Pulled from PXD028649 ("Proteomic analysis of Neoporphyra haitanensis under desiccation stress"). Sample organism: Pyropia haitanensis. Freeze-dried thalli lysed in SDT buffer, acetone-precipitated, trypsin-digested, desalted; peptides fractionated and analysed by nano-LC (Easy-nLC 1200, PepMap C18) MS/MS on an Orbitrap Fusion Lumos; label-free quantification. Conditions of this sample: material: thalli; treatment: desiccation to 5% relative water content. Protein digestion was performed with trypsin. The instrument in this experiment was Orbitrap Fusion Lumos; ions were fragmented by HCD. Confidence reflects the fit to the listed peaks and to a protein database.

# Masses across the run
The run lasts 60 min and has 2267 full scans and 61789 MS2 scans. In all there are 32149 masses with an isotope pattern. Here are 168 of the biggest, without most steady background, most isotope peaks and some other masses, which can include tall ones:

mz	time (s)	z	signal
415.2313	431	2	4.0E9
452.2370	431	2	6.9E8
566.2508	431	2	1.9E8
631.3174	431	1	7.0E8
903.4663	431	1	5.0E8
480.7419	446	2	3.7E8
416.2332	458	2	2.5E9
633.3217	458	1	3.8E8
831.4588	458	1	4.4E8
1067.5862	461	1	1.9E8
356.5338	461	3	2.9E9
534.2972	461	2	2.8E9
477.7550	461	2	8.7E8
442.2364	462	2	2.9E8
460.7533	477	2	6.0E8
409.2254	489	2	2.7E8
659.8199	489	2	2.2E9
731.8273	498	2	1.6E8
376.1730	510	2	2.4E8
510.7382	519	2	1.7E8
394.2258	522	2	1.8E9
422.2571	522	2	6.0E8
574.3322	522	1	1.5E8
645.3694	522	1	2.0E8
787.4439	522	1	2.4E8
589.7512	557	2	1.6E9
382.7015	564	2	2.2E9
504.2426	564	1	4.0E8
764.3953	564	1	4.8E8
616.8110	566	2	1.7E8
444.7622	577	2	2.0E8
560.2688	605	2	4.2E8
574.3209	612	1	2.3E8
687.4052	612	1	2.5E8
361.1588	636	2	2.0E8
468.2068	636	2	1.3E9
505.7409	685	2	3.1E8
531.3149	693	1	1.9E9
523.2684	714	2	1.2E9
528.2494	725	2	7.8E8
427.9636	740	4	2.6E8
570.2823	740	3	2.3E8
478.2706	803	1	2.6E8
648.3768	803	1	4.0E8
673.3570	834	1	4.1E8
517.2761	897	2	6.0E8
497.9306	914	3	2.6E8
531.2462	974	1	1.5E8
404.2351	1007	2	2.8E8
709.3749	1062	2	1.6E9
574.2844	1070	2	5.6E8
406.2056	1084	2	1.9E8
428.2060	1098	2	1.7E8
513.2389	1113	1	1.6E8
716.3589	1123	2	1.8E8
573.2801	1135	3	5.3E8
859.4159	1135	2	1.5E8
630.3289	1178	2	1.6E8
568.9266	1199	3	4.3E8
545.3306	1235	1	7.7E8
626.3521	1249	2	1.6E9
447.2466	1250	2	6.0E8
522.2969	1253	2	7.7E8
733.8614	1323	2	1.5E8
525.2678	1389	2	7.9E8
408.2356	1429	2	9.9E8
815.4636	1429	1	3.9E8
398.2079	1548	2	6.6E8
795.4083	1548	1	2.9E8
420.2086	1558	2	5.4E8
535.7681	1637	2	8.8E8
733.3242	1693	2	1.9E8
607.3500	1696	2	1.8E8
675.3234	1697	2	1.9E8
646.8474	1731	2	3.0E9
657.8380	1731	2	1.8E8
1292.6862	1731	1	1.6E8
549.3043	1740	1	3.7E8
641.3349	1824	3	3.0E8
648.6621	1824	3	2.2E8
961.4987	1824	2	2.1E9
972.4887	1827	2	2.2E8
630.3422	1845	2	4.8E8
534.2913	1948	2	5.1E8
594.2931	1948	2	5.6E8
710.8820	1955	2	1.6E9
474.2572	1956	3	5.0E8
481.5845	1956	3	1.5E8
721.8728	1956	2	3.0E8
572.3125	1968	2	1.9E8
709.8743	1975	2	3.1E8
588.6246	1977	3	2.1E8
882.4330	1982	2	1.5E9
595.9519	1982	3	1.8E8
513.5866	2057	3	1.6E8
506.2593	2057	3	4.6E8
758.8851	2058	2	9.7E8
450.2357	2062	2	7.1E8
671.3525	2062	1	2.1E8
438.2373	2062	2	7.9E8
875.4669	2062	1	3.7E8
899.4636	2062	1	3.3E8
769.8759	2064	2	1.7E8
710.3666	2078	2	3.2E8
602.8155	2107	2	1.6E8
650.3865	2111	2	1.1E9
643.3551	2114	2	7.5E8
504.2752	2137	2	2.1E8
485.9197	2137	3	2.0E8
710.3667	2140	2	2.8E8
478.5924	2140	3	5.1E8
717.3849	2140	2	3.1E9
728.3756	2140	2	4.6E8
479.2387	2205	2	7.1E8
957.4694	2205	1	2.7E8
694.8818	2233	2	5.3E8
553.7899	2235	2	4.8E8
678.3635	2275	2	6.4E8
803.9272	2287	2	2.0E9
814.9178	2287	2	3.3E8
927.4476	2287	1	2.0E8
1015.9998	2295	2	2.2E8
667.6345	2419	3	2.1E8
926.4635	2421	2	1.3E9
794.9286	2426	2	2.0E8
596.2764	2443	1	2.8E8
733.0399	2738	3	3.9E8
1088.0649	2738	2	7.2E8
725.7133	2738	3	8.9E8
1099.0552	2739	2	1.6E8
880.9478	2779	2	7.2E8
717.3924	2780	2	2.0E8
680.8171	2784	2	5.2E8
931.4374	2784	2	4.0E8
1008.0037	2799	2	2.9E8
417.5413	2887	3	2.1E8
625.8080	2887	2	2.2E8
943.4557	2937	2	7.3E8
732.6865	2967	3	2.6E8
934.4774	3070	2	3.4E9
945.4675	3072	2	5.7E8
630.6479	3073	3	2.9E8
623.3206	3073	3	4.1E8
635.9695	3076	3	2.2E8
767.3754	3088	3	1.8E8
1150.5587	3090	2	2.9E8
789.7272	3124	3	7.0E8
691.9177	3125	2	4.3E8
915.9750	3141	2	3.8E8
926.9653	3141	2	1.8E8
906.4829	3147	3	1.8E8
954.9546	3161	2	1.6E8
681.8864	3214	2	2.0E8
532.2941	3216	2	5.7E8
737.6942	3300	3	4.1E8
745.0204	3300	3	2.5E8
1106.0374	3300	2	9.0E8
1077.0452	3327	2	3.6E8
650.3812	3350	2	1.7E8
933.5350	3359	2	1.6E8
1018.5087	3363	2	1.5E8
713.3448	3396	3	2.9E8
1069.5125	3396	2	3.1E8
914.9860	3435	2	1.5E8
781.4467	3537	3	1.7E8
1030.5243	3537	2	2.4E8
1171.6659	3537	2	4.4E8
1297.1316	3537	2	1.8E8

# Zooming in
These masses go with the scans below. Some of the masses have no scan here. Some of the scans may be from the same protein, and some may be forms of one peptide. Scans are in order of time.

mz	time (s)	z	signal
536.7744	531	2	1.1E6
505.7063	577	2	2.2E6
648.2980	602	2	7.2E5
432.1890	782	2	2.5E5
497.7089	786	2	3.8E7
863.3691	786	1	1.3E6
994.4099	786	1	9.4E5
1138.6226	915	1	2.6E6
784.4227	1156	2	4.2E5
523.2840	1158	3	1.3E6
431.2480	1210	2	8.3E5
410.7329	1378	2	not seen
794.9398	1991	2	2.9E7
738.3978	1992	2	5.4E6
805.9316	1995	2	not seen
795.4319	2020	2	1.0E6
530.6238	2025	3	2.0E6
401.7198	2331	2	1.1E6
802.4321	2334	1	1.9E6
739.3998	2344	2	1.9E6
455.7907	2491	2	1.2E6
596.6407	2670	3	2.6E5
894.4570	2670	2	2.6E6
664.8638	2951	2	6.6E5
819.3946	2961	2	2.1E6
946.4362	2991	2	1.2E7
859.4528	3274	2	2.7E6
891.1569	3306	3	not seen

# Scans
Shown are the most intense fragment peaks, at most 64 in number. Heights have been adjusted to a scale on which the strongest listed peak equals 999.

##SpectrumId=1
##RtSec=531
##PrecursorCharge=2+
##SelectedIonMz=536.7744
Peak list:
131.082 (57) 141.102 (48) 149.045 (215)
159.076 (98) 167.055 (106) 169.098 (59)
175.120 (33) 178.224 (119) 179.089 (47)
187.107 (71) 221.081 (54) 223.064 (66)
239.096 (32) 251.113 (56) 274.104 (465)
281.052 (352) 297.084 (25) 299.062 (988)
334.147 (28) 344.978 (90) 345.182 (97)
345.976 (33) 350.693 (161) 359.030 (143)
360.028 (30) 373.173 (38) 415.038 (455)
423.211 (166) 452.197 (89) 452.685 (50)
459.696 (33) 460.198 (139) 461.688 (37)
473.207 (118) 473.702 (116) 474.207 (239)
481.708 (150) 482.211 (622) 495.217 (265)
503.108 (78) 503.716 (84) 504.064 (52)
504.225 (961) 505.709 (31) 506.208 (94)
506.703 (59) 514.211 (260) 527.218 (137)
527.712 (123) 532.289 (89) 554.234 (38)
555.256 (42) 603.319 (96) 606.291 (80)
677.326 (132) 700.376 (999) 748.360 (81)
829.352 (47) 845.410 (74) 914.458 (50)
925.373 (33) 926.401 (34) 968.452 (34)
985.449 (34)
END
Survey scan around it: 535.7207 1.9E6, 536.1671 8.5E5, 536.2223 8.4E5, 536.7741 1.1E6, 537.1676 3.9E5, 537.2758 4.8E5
Potential peptides:
1. SADVPAGASAAR	0.99
Protein: Uncharacterized protein (I4F81_005355, A0ACC3BYY6, Pyropia yezoensis)
Identified fragments: 131.082 is a2, 159.076 is b2, 175.120 is y1, 274.104 is b3, 350.693 is y8²⁺, 373.173 is b4, 532.289 is y6, 603.319 is y7, 700.376 is y8, 914.458 is y10

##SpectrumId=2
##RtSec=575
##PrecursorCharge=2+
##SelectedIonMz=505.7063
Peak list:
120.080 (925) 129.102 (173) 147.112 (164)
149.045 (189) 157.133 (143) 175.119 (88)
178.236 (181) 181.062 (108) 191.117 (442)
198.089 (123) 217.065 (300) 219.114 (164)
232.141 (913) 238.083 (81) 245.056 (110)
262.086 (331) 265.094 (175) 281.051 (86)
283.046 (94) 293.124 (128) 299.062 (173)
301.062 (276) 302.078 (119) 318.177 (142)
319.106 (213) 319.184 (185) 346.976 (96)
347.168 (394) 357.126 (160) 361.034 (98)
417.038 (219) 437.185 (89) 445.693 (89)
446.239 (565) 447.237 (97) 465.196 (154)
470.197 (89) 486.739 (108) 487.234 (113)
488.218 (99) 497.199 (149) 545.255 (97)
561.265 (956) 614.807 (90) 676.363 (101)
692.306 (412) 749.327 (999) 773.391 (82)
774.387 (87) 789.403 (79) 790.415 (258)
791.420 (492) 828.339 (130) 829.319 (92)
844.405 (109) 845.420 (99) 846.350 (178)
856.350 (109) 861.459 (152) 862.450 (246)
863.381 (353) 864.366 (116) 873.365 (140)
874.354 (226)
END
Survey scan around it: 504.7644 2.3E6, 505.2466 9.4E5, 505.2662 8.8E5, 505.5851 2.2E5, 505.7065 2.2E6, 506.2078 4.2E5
Potential peptides:
1. M[Oxidation]NGMDVDGR	0.99
Protein: Uncharacterized protein (I4F81_000433, A0ACC3BIP5, Pyropia yezoensis)
Identified fragments: 175.119 is y1, 198.089 is b2-CH4SO, 232.141 is y2, 245.056 is b2-NH3, 262.086 is b2, 302.078 is b3-NH3, 319.106 is b3, 347.168 is y3, 446.239 is y4, 561.265 is y5, 692.306 is y6, 749.327 is y7, 846.350 is y8-NH3

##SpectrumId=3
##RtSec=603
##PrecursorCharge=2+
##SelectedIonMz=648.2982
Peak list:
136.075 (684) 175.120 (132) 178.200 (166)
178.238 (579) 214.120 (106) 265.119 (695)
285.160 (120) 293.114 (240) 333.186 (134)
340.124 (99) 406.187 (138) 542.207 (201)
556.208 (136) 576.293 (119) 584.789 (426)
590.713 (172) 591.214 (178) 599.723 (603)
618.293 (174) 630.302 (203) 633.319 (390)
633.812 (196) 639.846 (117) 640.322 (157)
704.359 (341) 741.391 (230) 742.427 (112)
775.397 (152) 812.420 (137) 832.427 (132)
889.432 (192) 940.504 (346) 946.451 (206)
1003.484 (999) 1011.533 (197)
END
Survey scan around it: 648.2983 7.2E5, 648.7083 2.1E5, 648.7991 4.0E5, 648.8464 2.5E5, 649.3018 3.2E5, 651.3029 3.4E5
Potential peptides:
1. YEGGGGAAGGLDGSK	0.99
Protein: Uncharacterized protein (I4F81_005278, A0ACC3BXE7, Pyropia yezoensis)
Identified fragments: 136.075 is immonium Y, 265.119 is a2, 293.114 is b2, 406.187 is y4, 576.293 is y6, 633.319 is y7, 704.359 is y8, 775.397 is y9, 832.427 is y10, 889.432 is y11, 946.451 is y12, 1003.484 is y13

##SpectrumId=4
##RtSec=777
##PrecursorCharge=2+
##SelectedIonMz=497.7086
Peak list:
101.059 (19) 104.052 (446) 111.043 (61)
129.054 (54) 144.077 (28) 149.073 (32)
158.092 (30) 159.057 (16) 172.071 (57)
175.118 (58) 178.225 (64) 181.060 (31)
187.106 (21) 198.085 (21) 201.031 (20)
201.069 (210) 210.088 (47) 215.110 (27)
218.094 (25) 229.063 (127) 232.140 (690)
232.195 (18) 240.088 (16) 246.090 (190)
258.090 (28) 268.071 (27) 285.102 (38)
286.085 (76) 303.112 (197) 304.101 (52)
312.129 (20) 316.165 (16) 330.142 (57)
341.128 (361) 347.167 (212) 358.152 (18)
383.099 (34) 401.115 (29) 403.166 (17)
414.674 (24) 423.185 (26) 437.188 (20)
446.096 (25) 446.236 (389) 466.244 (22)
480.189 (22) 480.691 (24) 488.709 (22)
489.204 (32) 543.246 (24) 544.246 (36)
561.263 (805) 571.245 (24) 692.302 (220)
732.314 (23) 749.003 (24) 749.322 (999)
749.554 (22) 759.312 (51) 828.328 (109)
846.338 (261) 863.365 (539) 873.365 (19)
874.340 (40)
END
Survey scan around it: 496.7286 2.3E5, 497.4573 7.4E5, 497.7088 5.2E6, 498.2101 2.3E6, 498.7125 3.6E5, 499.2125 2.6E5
Compared with scan 2, this peptide measures about 16.00 Da lighter. Shared peaks include scan 2's y1, y2, y3, y4, y5, y6 and y7. Shifted by that mass: that scan's b2 to 246.090, b3 to 303.112.
Potential peptides:
1. MNGMDVDGR	0.99
Protein: Uncharacterized protein (I4F81_000433, A0ACC3BIP5, Pyropia yezoensis)
Identified fragments: 104.052 is immonium M, 144.077 is int NG-CO, 158.092 is y1-NH3, 172.071 is int NG, 175.118 is y1, 215.110 is y2-NH3, 218.094 is a2, 229.063 is b2-NH3, 232.140 is y2, 246.090 is b2, 285.102 is b3-H2O, 286.085 is b3-NH3, 303.112 is b3, 330.142 is y3-NH3, 347.167 is y3, 403.166 is int GMDV, 423.185 is y8-H2O²⁺, 446.236 is y4, 543.246 is y5-H2O, 561.263 is y5, 692.302 is y6, 749.322 is y7, 846.338 is y8-NH3, 863.365 is y8

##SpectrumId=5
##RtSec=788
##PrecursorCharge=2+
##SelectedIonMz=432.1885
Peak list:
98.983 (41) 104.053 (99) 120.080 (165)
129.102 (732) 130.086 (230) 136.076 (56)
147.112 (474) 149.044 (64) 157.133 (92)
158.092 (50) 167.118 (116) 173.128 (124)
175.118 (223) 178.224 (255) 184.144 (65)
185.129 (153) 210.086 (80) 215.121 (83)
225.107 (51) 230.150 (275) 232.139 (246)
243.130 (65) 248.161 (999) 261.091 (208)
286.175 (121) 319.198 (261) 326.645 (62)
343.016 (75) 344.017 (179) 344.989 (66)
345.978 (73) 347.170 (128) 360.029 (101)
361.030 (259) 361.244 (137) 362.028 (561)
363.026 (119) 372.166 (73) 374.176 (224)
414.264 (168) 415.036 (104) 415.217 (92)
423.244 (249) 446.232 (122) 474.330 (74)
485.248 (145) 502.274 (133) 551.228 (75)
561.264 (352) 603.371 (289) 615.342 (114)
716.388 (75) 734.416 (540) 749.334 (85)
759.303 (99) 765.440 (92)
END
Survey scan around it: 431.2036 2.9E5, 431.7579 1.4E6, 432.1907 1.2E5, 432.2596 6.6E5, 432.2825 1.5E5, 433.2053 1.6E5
Against scan 4, this peptide measures about 131.04 Da lighter. Recurring here: that scan's y1, y2, y3, y4, y5 and y7.
Potential peptides:
1. NGMDVDGR	0.90
Protein: Uncharacterized protein (I4F81_000433, A0ACC3BIP5, Pyropia yezoensis)
Identified fragments: 104.053 is immonium M, 158.092 is y1-NH3, 175.118 is y1, 232.139 is y2, 347.170 is y3, 446.232 is y4, 561.264 is y5, 749.334 is y7

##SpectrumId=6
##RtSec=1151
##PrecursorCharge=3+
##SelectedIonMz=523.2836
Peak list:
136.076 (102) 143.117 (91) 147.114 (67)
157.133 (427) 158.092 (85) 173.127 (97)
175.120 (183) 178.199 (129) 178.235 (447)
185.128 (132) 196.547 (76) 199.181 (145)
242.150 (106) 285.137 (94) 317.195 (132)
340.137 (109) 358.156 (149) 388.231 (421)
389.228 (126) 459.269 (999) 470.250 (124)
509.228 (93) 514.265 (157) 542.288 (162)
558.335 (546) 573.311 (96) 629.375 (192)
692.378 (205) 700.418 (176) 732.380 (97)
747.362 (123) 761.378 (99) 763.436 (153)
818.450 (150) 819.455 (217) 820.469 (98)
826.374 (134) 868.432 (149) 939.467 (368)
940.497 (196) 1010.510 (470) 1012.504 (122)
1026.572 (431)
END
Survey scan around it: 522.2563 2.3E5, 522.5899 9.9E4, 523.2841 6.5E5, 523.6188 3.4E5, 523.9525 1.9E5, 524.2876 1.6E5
Potential peptides:
1. ALGYHPTQAAVAAAAR	0.99
Protein: Uncharacterized protein (I4F81_012137, A0ACC3CIW5, Pyropia yezoensis)
Identified fragments: 136.076 is immonium Y, 157.133 is a2, 158.092 is y1-NH3, 175.120 is y1, 185.128 is b2, 242.150 is b3, 317.195 is y3, 388.231 is y4, 459.269 is y5, 558.335 is y6, 573.311 is y12-H2O²⁺, 629.375 is y7, 700.418 is y8, 868.432 is b8, 939.467 is b9, 1010.510 is b10, 1026.572 is y11

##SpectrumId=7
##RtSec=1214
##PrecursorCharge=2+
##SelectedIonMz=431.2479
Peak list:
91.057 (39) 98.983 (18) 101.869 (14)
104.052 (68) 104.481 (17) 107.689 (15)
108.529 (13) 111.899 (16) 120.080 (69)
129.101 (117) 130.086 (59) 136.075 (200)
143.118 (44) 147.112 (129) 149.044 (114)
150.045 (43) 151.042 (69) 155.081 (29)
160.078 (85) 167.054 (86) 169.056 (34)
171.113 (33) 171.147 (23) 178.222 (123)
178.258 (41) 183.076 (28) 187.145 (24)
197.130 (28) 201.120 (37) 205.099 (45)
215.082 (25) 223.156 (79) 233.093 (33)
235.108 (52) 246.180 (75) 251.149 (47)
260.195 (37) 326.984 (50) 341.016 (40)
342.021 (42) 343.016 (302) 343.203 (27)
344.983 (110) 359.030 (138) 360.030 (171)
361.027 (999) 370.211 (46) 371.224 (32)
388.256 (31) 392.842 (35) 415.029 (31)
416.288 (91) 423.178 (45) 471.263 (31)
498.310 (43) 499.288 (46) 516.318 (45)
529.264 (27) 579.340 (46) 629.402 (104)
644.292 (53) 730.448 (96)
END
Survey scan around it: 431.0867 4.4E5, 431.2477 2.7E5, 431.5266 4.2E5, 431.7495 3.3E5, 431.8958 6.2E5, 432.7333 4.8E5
Potential peptides:
1. MTLQQIK	0.99
Protein: Uncharacterized protein (I4F81_005278, A0ACC3BXE7, Pyropia yezoensis)
Identified fragments: 104.052 is immonium M, 129.101 is y1-H2O, 130.086 is y1-NH3, 147.112 is y1, 205.099 is a2, 215.082 is b2-H2O, 233.093 is b2, 260.195 is y2, 371.224 is y3-NH3, 388.256 is y3, 499.288 is y4-NH3, 516.318 is y4, 629.402 is y5, 730.448 is y6

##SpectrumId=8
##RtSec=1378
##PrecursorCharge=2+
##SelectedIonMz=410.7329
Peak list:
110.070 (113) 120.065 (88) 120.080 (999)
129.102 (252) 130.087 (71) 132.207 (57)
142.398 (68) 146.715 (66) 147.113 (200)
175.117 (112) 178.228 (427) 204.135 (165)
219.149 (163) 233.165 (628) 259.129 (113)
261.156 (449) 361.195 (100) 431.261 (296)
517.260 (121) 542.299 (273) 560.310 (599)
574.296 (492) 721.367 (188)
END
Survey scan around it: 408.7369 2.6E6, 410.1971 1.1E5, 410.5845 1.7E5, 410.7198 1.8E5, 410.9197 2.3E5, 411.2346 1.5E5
Potential peptides:
1. FIEGLGGK	0.99
Protein: Uncharacterized protein (I4F81_005355, A0ACC3BYY6, Pyropia yezoensis)
Identified fragments: 120.080 is immonium F, 129.102 is y1-H2O, 130.087 is y1-NH3, 147.113 is y1, 204.135 is y2, 233.165 is a2, 261.156 is b2, 431.261 is y5, 542.299 is b5-H2O, 560.310 is b5

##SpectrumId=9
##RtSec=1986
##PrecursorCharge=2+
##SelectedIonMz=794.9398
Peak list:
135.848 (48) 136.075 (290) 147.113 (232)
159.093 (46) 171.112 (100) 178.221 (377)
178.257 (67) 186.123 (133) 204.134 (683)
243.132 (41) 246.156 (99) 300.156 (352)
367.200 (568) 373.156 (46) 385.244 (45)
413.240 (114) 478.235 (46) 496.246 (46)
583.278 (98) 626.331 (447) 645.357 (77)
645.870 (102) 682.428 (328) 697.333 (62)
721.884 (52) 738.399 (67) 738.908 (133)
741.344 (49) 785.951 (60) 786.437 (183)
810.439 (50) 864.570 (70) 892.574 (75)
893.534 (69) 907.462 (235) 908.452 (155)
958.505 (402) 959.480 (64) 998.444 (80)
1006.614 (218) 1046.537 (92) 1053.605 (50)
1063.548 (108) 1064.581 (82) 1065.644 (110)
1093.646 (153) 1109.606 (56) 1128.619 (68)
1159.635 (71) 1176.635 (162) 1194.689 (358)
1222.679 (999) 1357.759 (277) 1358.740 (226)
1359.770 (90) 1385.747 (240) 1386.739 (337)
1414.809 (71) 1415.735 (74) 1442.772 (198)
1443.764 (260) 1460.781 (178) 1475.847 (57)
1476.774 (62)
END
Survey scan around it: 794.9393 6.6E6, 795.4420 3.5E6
Potential peptides:
1. LGEILRPLNSEYGK	0.99
Protein: Photosystem II reaction center protein H (psbH, Q1XDG1, Pyropia yezoensis)
Identified fragments: 136.075 is immonium Y, 147.113 is y1, 171.112 is b2, 186.123 is y2-H2O, 204.134 is y2, 300.156 is b3, 367.200 is y3, 385.244 is a4, 413.240 is b4, 478.235 is y4-H2O, 496.246 is y4, 583.278 is y5, 645.357 is y11²⁺, 682.428 is b6, 721.884 is b13²⁺, 738.399 is y13²⁺, 786.437 is p-NH3²⁺, 864.570 is a8, 892.574 is b8, 907.462 is y8, 1006.614 is b9, 1046.537 is y9-NH3, 1063.548 is y9, 1065.644 is a10, 1093.646 is b10, 1176.635 is y10, 1194.689 is a11, 1222.679 is b11, 1357.759 is a12, 1385.747 is b12, 1386.739 is b12 M+1, 1442.772 is b13, 1443.764 is b13 M+1

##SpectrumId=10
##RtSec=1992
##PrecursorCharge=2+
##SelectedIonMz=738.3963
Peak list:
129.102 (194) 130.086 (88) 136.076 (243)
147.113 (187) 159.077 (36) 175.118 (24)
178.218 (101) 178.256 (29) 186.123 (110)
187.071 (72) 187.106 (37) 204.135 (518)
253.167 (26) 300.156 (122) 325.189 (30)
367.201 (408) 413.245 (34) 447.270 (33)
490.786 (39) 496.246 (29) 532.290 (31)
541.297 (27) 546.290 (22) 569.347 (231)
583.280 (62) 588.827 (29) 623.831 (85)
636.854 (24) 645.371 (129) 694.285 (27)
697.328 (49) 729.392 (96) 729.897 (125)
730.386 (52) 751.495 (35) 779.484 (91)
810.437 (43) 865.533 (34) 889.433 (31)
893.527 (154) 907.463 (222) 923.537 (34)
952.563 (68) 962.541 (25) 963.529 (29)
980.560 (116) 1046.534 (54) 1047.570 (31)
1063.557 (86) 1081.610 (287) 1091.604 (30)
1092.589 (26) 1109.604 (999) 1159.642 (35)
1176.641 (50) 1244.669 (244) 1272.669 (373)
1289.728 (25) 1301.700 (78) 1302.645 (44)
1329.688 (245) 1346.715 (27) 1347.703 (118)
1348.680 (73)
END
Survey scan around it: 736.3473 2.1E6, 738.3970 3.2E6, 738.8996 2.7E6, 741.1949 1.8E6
Relative to scan 9, the neutral mass is about 113.09 Da lighter. The two peak together, so the shorter may have broken off the longer in the ion source. The peaks in common include that scan's y2, y3, y4, y5, y8, y9, y10 and y11²⁺. Moved by the same mass: that scan's b3 to 187.071 (b2 here), b4 to 300.156 (b3 here), b6 to 569.347 (b5 here), b8 to 779.484 (b7 here), b9 to 893.527 (b8 here).
Potential peptides:
1. GEILRPLNSEYGK	0.99
Protein: Photosystem II reaction center protein H (psbH, Q1XDG1, Pyropia yezoensis)
Identified fragments: 129.102 is y1-H2O, 130.086 is y1-NH3, 136.076 is immonium Y, 147.113 is y1, 159.077 is a2, 186.123 is y2-H2O, 187.071 is b2, 187.106 is y2-NH3, 204.135 is y2, 300.156 is b3, 325.189 is b6-NH3²⁺, 367.201 is y3, 413.245 is b4, 447.270 is b8²⁺, 490.786 is b9²⁺, 496.246 is y4, 532.290 is y9²⁺, 546.290 is b10-H2O²⁺, 569.347 is b5, 583.280 is y5, 588.827 is y10²⁺, 636.854 is y11-NH3²⁺, 645.371 is y11²⁺, 697.328 is y6, 729.392 is p-H2O²⁺, 729.897 is p-NH3²⁺, 779.484 is b7, 865.533 is a8, 889.433 is y8-H2O, 893.527 is b8, 907.463 is y8, 952.563 is a9, 962.541 is b9-H2O, 963.529 is b9-NH3, 980.560 is b9, 1046.534 is y9-NH3, 1063.557 is y9, 1081.610 is a10, 1091.604 is b10-H2O, 1092.589 is b10-NH3, 1109.604 is b10, 1159.642 is y10-NH3, 1176.641 is y10, 1244.669 is a11, 1272.669 is b11, 1289.728 is y11, 1301.700 is a12, 1329.688 is b12

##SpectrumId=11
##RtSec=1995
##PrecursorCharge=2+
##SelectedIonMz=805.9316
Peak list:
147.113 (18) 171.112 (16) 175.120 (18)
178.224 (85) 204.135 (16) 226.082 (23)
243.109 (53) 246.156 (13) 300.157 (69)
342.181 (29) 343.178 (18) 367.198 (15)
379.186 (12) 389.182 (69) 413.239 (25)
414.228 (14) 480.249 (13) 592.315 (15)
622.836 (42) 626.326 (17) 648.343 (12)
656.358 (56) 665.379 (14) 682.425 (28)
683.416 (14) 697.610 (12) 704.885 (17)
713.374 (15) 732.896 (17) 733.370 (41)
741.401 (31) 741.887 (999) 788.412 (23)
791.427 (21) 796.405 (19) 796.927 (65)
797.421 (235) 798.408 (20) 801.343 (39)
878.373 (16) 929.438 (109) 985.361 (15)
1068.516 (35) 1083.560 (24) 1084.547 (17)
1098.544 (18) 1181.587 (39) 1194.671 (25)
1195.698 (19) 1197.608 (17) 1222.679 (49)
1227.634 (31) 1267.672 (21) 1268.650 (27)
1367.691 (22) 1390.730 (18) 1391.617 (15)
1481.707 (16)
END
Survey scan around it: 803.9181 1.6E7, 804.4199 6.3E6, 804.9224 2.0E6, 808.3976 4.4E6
Compared with scan 9, the neutral mass is about 21.98 Da heavier. The peaks in common include that scan's b2, b3, b4, b6, y1, y2 and y3. Moved by the same mass, divided by the ion's charge: that scan's y8 to 929.438, y11²⁺ to 656.358.
Potential peptides:
1. LGEILRPLNSEYGK with a sodium ion in place of a proton (+21.982 Da); the site is not settled	0.90
Protein: Photosystem II reaction center protein H (psbH, Q1XDG1, Pyropia yezoensis)
Identified fragments: 147.113 is y1, 171.112 is b2, 204.135 is y2, 300.157 is b3, 367.198 is y3, 413.239 is b4, 622.836 is b11²⁺, 656.358 is y11²⁺, 682.425 is b6, 796.927 is p-H2O²⁺, 797.421 is p-NH3²⁺, 929.438 is y8, 1068.516 is y9-NH3, 1181.587 is y10-NH3, 1227.634 is b11-NH3

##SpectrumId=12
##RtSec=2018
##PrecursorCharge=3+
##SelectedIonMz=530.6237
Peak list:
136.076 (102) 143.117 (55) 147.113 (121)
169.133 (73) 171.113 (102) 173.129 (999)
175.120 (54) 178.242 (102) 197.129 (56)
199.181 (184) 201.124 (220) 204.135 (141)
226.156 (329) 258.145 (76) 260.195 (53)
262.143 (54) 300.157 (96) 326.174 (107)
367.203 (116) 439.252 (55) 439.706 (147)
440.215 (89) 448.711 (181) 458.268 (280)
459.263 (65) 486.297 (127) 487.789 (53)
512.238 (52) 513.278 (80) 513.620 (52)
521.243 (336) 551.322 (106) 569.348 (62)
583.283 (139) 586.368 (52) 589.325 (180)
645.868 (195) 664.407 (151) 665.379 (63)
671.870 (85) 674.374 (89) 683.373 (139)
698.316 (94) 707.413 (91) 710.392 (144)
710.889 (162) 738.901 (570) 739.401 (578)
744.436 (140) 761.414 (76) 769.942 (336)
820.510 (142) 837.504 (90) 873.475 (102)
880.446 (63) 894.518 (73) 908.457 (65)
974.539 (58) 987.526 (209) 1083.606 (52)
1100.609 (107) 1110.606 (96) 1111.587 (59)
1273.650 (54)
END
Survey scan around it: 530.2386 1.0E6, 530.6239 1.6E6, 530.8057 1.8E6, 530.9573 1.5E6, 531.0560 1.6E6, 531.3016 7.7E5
Relative to scan 9, this peptide measures about 0.98 Da heavier. Recurring here: scan 9's b2, b3, y1, y2, y3 and y5. Shifted by that mass, divided by the ion's charge: scan 9's y8 to 908.457, y13²⁺ to 738.901.
Potential peptides:
1. LGEILRPLN[Deamidated]SEYGK	0.99
Protein: Photosystem II reaction center protein H (psbH, Q1XDG1, Pyropia yezoensis)
Identified fragments: 136.076 is immonium Y, 143.117 is a2, 147.113 is y1, 171.113 is b2, 204.135 is y2, 300.157 is b3, 326.174 is int PLN[Deamidated], 367.203 is y3, 583.283 is y5, 589.325 is y10²⁺, 645.868 is y11²⁺, 698.316 is y6, 710.392 is y12²⁺, 710.889 is y12²⁺ M+1, 738.901 is y13²⁺, 739.401 is y13²⁺ M+1, 908.457 is y8

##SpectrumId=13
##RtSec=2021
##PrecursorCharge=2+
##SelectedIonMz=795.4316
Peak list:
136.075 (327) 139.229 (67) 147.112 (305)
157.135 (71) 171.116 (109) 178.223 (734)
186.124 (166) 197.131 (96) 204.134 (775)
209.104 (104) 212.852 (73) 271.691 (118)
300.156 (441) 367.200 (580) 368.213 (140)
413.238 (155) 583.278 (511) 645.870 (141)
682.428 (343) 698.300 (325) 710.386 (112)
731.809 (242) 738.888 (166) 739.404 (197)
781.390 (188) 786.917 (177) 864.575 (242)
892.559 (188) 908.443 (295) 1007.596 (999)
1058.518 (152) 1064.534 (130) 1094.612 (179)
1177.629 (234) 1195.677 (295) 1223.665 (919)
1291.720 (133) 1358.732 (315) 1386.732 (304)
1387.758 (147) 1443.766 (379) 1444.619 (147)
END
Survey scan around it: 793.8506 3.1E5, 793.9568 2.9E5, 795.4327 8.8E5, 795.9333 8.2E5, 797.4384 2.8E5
The same neutral mass as scan 12, in a different charge state and at about the same time. Shared peaks include that scan's y1, y2, y3, y5, y6, y8, y12²⁺ and y13²⁺.
Potential peptides:
1. LGEILRPLN[Deamidated]SEYGK	0.99
Protein: Photosystem II reaction center protein H (psbH, Q1XDG1, Pyropia yezoensis)
Identified fragments: 136.075 is immonium Y, 147.112 is y1, 171.116 is b2, 186.124 is y2-H2O, 204.134 is y2, 300.156 is b3, 367.200 is y3, 413.238 is b4, 583.278 is y5, 682.428 is b6, 698.300 is y6, 710.386 is y12²⁺, 738.888 is y13²⁺, 786.917 is p-NH3²⁺, 864.575 is a8, 892.559 is b8, 908.443 is y8, 1007.596 is b9, 1064.534 is y9, 1094.612 is b10, 1177.629 is y10, 1195.677 is a11, 1223.665 is b11, 1358.732 is a12, 1386.732 is b12, 1443.766 is b13

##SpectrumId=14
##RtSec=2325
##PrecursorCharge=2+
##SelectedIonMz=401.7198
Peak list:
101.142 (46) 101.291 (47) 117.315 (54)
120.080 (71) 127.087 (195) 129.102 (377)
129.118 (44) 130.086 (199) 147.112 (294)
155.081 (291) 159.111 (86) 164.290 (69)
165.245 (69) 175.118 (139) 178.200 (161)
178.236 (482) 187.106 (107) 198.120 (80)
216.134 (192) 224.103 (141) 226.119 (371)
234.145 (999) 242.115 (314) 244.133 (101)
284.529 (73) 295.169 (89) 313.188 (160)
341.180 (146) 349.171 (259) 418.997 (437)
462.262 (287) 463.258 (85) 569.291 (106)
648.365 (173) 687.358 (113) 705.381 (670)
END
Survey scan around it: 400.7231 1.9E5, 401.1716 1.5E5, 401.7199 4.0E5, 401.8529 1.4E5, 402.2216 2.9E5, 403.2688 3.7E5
Potential peptides:
1. PGSVLDSK	0.99
Protein: Uncharacterized protein (I4F81_000433, A0ACC3BIP5, Pyropia yezoensis)
Identified fragments: 127.087 is a2, 129.102 is y1-H2O, 130.086 is y1-NH3, 147.112 is y1, 155.081 is b2, 159.111 is int SV-CO, 187.106 is int SV, 216.134 is y2-H2O, 224.103 is b3-H2O, 234.145 is y2, 242.115 is b3, 313.188 is a4, 341.180 is b4, 349.171 is y3, 462.262 is y4, 569.291 is b6, 648.365 is y6, 687.358 is y7-H2O, 705.381 is y7

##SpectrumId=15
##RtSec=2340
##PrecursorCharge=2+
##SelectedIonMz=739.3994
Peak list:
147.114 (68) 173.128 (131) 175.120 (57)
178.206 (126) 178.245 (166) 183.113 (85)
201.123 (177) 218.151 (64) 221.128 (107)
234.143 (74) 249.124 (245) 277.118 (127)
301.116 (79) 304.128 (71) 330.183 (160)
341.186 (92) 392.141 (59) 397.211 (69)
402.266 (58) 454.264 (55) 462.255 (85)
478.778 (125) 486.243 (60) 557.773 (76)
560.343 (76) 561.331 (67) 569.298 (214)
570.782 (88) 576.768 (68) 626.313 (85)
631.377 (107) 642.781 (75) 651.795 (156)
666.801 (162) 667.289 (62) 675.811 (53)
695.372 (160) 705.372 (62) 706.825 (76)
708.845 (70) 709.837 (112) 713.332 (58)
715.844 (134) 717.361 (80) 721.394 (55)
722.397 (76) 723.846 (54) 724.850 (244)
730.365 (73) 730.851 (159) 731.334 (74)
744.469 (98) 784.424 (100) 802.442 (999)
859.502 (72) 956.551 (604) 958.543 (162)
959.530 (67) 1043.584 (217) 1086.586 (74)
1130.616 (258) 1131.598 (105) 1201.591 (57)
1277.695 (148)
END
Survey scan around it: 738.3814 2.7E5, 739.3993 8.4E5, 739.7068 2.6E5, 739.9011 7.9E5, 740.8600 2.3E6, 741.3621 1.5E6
Potential peptides:
1. VTFSSPDLASAAIAK	0.99
Protein: Uncharacterized protein (I4F81_000433, A0ACC3BIP5, Pyropia yezoensis)
Identified fragments: 147.114 is y1, 173.128 is a2, 183.113 is b2-H2O, 201.123 is b2, 218.151 is y2, 330.183 is b3-H2O, 397.211 is int PDLA, 402.266 is y4, 478.778 is y10²⁺, 560.343 is y6, 631.377 is y7, 744.469 is y8, 859.502 is y9, 956.551 is y10, 1043.584 is y11, 1130.616 is y12, 1277.695 is y13

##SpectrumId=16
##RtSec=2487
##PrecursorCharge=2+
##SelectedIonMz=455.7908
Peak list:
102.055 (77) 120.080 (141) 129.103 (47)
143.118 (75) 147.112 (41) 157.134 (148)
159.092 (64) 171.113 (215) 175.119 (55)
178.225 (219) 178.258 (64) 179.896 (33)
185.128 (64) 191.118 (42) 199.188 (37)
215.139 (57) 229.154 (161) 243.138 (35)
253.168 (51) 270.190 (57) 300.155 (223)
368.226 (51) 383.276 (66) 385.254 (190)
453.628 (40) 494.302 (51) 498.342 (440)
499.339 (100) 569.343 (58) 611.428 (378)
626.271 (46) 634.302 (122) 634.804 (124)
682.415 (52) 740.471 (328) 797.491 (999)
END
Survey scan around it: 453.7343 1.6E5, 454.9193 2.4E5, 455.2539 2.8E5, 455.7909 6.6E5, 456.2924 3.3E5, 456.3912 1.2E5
Compared with scan 9, this peptide measures about 678.30 Da lighter. Shared peaks include scan 9's b2, b3 and b6. Moved by the same mass: scan 9's y9 to 385.254 (y3 here), y10 to 498.342 (y4 here).
Potential peptides:
1. LGEILRPL	0.99
Protein: Photosystem II reaction center protein H (psbH, Q1XDG1, Pyropia yezoensis)
Identified fragments: 102.055 is immonium E, 143.118 is a2, 171.113 is b2, 229.154 is y2, 270.190 is int LR, 300.155 is b3, 368.226 is y3-NH3, 383.276 is int ILR, 385.254 is y3, 498.342 is y4, 611.428 is y5, 682.415 is b6, 740.471 is y6, 797.491 is y7

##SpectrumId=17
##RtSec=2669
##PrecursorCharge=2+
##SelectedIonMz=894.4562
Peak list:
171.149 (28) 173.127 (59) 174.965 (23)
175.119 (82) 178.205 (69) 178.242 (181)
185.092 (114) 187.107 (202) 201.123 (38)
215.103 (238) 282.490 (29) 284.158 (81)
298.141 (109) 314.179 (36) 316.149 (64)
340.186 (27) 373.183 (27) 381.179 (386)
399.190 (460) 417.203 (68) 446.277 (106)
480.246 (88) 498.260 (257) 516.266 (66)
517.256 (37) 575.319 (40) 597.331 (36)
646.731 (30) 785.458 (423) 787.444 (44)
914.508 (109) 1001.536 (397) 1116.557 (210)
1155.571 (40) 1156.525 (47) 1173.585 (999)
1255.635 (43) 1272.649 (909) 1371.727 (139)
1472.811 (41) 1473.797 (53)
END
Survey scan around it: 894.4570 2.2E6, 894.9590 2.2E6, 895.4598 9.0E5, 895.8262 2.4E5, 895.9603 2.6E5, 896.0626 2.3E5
Potential peptides:
1. DVTTVVGDSEPIESALR	0.99
Protein: Uncharacterized protein (I4F81_006577, A0ACC3C238, Pyropia yezoensis)
Identified fragments: 175.119 is y1, 187.107 is a2, 201.123 is int VT, 215.103 is b2, 298.141 is b3-H2O, 316.149 is b3, 399.190 is b4-H2O, 417.203 is b4, 446.277 is y4, 498.260 is b5-H2O, 516.266 is b5, 575.319 is y5, 597.331 is b6-H2O, 785.458 is y7, 914.508 is y8, 1001.536 is y9, 1116.557 is y10, 1155.571 is y11-H2O, 1173.585 is y11, 1255.635 is y12-NH3, 1272.649 is y12, 1371.727 is y13

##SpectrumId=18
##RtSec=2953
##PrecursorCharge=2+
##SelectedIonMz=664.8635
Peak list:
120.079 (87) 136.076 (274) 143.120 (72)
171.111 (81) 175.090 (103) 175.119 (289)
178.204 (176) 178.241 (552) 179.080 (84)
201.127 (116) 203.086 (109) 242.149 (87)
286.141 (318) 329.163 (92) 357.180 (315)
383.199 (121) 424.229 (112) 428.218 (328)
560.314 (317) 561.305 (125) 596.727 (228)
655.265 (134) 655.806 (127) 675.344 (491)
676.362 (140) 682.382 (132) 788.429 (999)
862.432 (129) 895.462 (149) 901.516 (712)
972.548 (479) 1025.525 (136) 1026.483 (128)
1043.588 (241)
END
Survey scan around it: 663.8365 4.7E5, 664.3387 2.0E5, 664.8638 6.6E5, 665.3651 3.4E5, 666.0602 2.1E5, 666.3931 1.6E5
Potential peptides:
1. ADVAAIIDAAATAR	0.99
Protein: Uncharacterized protein (I4F81_005355, A0ACC3BYY6, Pyropia yezoensis)
Identified fragments: 175.119 is y1, 242.149 is int VAA, 286.141 is b3, 357.180 is b4, 428.218 is b5, 560.314 is y6, 675.344 is y7, 788.429 is y8, 901.516 is y9, 972.548 is y10, 1043.588 is y11

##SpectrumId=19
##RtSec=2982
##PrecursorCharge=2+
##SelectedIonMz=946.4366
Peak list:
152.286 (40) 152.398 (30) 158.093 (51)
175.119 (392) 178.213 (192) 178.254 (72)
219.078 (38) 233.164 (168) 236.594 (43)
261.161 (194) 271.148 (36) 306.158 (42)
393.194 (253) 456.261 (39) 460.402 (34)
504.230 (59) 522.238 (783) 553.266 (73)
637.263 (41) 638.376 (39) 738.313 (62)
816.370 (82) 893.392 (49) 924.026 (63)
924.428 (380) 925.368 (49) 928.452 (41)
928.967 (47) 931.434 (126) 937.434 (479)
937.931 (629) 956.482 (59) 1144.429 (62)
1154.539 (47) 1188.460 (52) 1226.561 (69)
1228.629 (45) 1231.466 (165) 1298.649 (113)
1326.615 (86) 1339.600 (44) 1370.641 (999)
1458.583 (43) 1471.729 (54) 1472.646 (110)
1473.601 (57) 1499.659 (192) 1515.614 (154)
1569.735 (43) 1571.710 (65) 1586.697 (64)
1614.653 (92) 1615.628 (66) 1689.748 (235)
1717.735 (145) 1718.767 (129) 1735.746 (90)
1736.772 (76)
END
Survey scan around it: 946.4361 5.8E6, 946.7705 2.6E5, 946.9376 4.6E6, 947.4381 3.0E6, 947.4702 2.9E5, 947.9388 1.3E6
Potential peptides: no peptide assigned

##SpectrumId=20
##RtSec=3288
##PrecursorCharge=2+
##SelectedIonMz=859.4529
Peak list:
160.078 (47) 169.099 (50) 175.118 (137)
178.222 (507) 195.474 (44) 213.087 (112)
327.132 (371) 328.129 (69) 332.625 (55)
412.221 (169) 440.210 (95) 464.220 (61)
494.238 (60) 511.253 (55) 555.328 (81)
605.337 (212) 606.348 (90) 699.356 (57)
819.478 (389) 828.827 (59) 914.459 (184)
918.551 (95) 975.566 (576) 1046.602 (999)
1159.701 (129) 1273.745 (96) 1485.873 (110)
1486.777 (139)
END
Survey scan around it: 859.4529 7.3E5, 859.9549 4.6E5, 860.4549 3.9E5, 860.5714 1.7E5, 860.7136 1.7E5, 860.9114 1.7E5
Potential peptides:
1. MTPDNIAGVTLPVFSR	0.99
Protein: Uncharacterized protein (I4F81_005278, A0ACC3BXE7, Pyropia yezoensis)
Identified fragments: 175.118 is y1, 213.087 is int PD, 327.132 is int PDN, 511.253 is int PDNIA, 605.337 is y5, 819.478 is y7, 918.551 is y8, 975.566 is y9, 1046.602 is y10, 1159.701 is y11, 1273.745 is y12

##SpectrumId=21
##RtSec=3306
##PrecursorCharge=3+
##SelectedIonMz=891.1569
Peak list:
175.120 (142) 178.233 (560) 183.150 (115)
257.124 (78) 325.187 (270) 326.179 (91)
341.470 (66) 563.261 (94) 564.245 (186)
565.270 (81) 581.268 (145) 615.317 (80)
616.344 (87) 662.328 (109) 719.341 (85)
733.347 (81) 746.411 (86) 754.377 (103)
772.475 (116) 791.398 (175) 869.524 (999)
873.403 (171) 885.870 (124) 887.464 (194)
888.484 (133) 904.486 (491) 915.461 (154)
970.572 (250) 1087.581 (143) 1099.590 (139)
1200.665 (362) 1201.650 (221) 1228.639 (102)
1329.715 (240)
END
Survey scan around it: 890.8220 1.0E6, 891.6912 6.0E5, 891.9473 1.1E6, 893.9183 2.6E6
Potential peptides:
1. QSLHDPLLPLNIETETPGGVVATLR isolated at M+1	0.90
Protein: Uncharacterized protein (I4F81_005355, A0ACC3BYY6, Pyropia yezoensis)
Identified fragments: 175.120 is y1, 325.187 is int PLN, 563.261 is b5-H2O, 564.245 is b5-NH3, 581.268 is b5, 772.475 is y8, 791.398 is b7, 869.524 is y9, 887.464 is b8-NH3, 904.486 is b8, 970.572 is y10, 1099.590 is y11, 1200.665 is y12, 1329.715 is y13

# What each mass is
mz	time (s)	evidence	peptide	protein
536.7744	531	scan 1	SADVPAGASAAR	Uncharacterized protein (A0ACC3BYY6)
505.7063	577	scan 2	M[Oxidation]NGMDVDGR	Uncharacterized protein (A0ACC3BIP5)
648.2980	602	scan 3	YEGGGGAAGGLDGSK	Uncharacterized protein (A0ACC3BXE7)
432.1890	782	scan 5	NGMDVDGR	Uncharacterized protein (A0ACC3BIP5)
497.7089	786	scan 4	MNGMDVDGR	Uncharacterized protein (A0ACC3BIP5)
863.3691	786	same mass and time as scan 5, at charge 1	NGMDVDGR	Uncharacterized protein (A0ACC3BIP5)
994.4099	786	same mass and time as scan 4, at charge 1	MNGMDVDGR	Uncharacterized protein (A0ACC3BIP5)
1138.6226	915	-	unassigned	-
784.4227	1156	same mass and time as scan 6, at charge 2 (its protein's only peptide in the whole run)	ALGYHPTQAAVAAAAR	Uncharacterized protein (A0ACC3CIW5) (rests on one peptide)
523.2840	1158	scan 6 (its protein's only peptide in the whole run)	ALGYHPTQAAVAAAAR	Uncharacterized protein (A0ACC3CIW5) (rests on one peptide)
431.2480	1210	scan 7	MTLQQIK	Uncharacterized protein (A0ACC3BXE7)
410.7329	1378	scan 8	FIEGLGGK	Uncharacterized protein (A0ACC3BYY6)
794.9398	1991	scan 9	LGEILRPLNSEYGK	psbH
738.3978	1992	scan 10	GEILRPLNSEYGK	psbH
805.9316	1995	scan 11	LGEILRPLNSEYGK, carrying a sodium ion in place of a proton (+21.982 Da) at an undetermined site	psbH
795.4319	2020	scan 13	LGEILRPLN[Deamidated]SEYGK	psbH
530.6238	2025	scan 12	LGEILRPLN[Deamidated]SEYGK	psbH
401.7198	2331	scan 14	PGSVLDSK	Uncharacterized protein (A0ACC3BIP5)
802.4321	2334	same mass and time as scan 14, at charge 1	PGSVLDSK	Uncharacterized protein (A0ACC3BIP5)
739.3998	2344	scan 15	VTFSSPDLASAAIAK	Uncharacterized protein (A0ACC3BIP5)
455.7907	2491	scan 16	LGEILRPL	psbH
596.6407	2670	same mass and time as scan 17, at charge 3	DVTTVVGDSEPIESALR	Uncharacterized protein (A0ACC3C238)
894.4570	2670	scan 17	DVTTVVGDSEPIESALR	Uncharacterized protein (A0ACC3C238)
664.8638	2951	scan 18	ADVAAIIDAAATAR	Uncharacterized protein (A0ACC3BYY6)
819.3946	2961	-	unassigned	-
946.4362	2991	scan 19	unassigned	-
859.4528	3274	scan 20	MTPDNIAGVTLPVFSR	Uncharacterized protein (A0ACC3BXE7)
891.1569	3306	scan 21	QSLHDPLLPLNIETETPGGVVATLR isolated at M+1	Uncharacterized protein (A0ACC3BYY6)

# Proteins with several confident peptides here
- Scans 1, 8, 18 and 21: 4 peptides of Uncharacterized protein (I4F81_005355, A0ACC3BYY6, Pyropia yezoensis). These scans cover residues 91-102, 242-255, 421-428 and 567-591 of its 629 residues.
- Scans 2, 4, 5, 14 and 15: 4 peptides of Uncharacterized protein (I4F81_000433, A0ACC3BIP5, Pyropia yezoensis). These scans cover residues 81-88 and 104-127 of its 139 residues.
- Scans 3, 7 and 20: 3 peptides of Uncharacterized protein (I4F81_005278, A0ACC3BXE7, Pyropia yezoensis). These scans cover residues 15-21 and 99-129 of its 261 residues.
- Scans 9, 10, 11, 12, 13 and 16: 3 peptides of Photosystem II reaction center protein H (psbH, Q1XDG1, Pyropia yezoensis). These scans cover residues 7-20 of its 67 residues.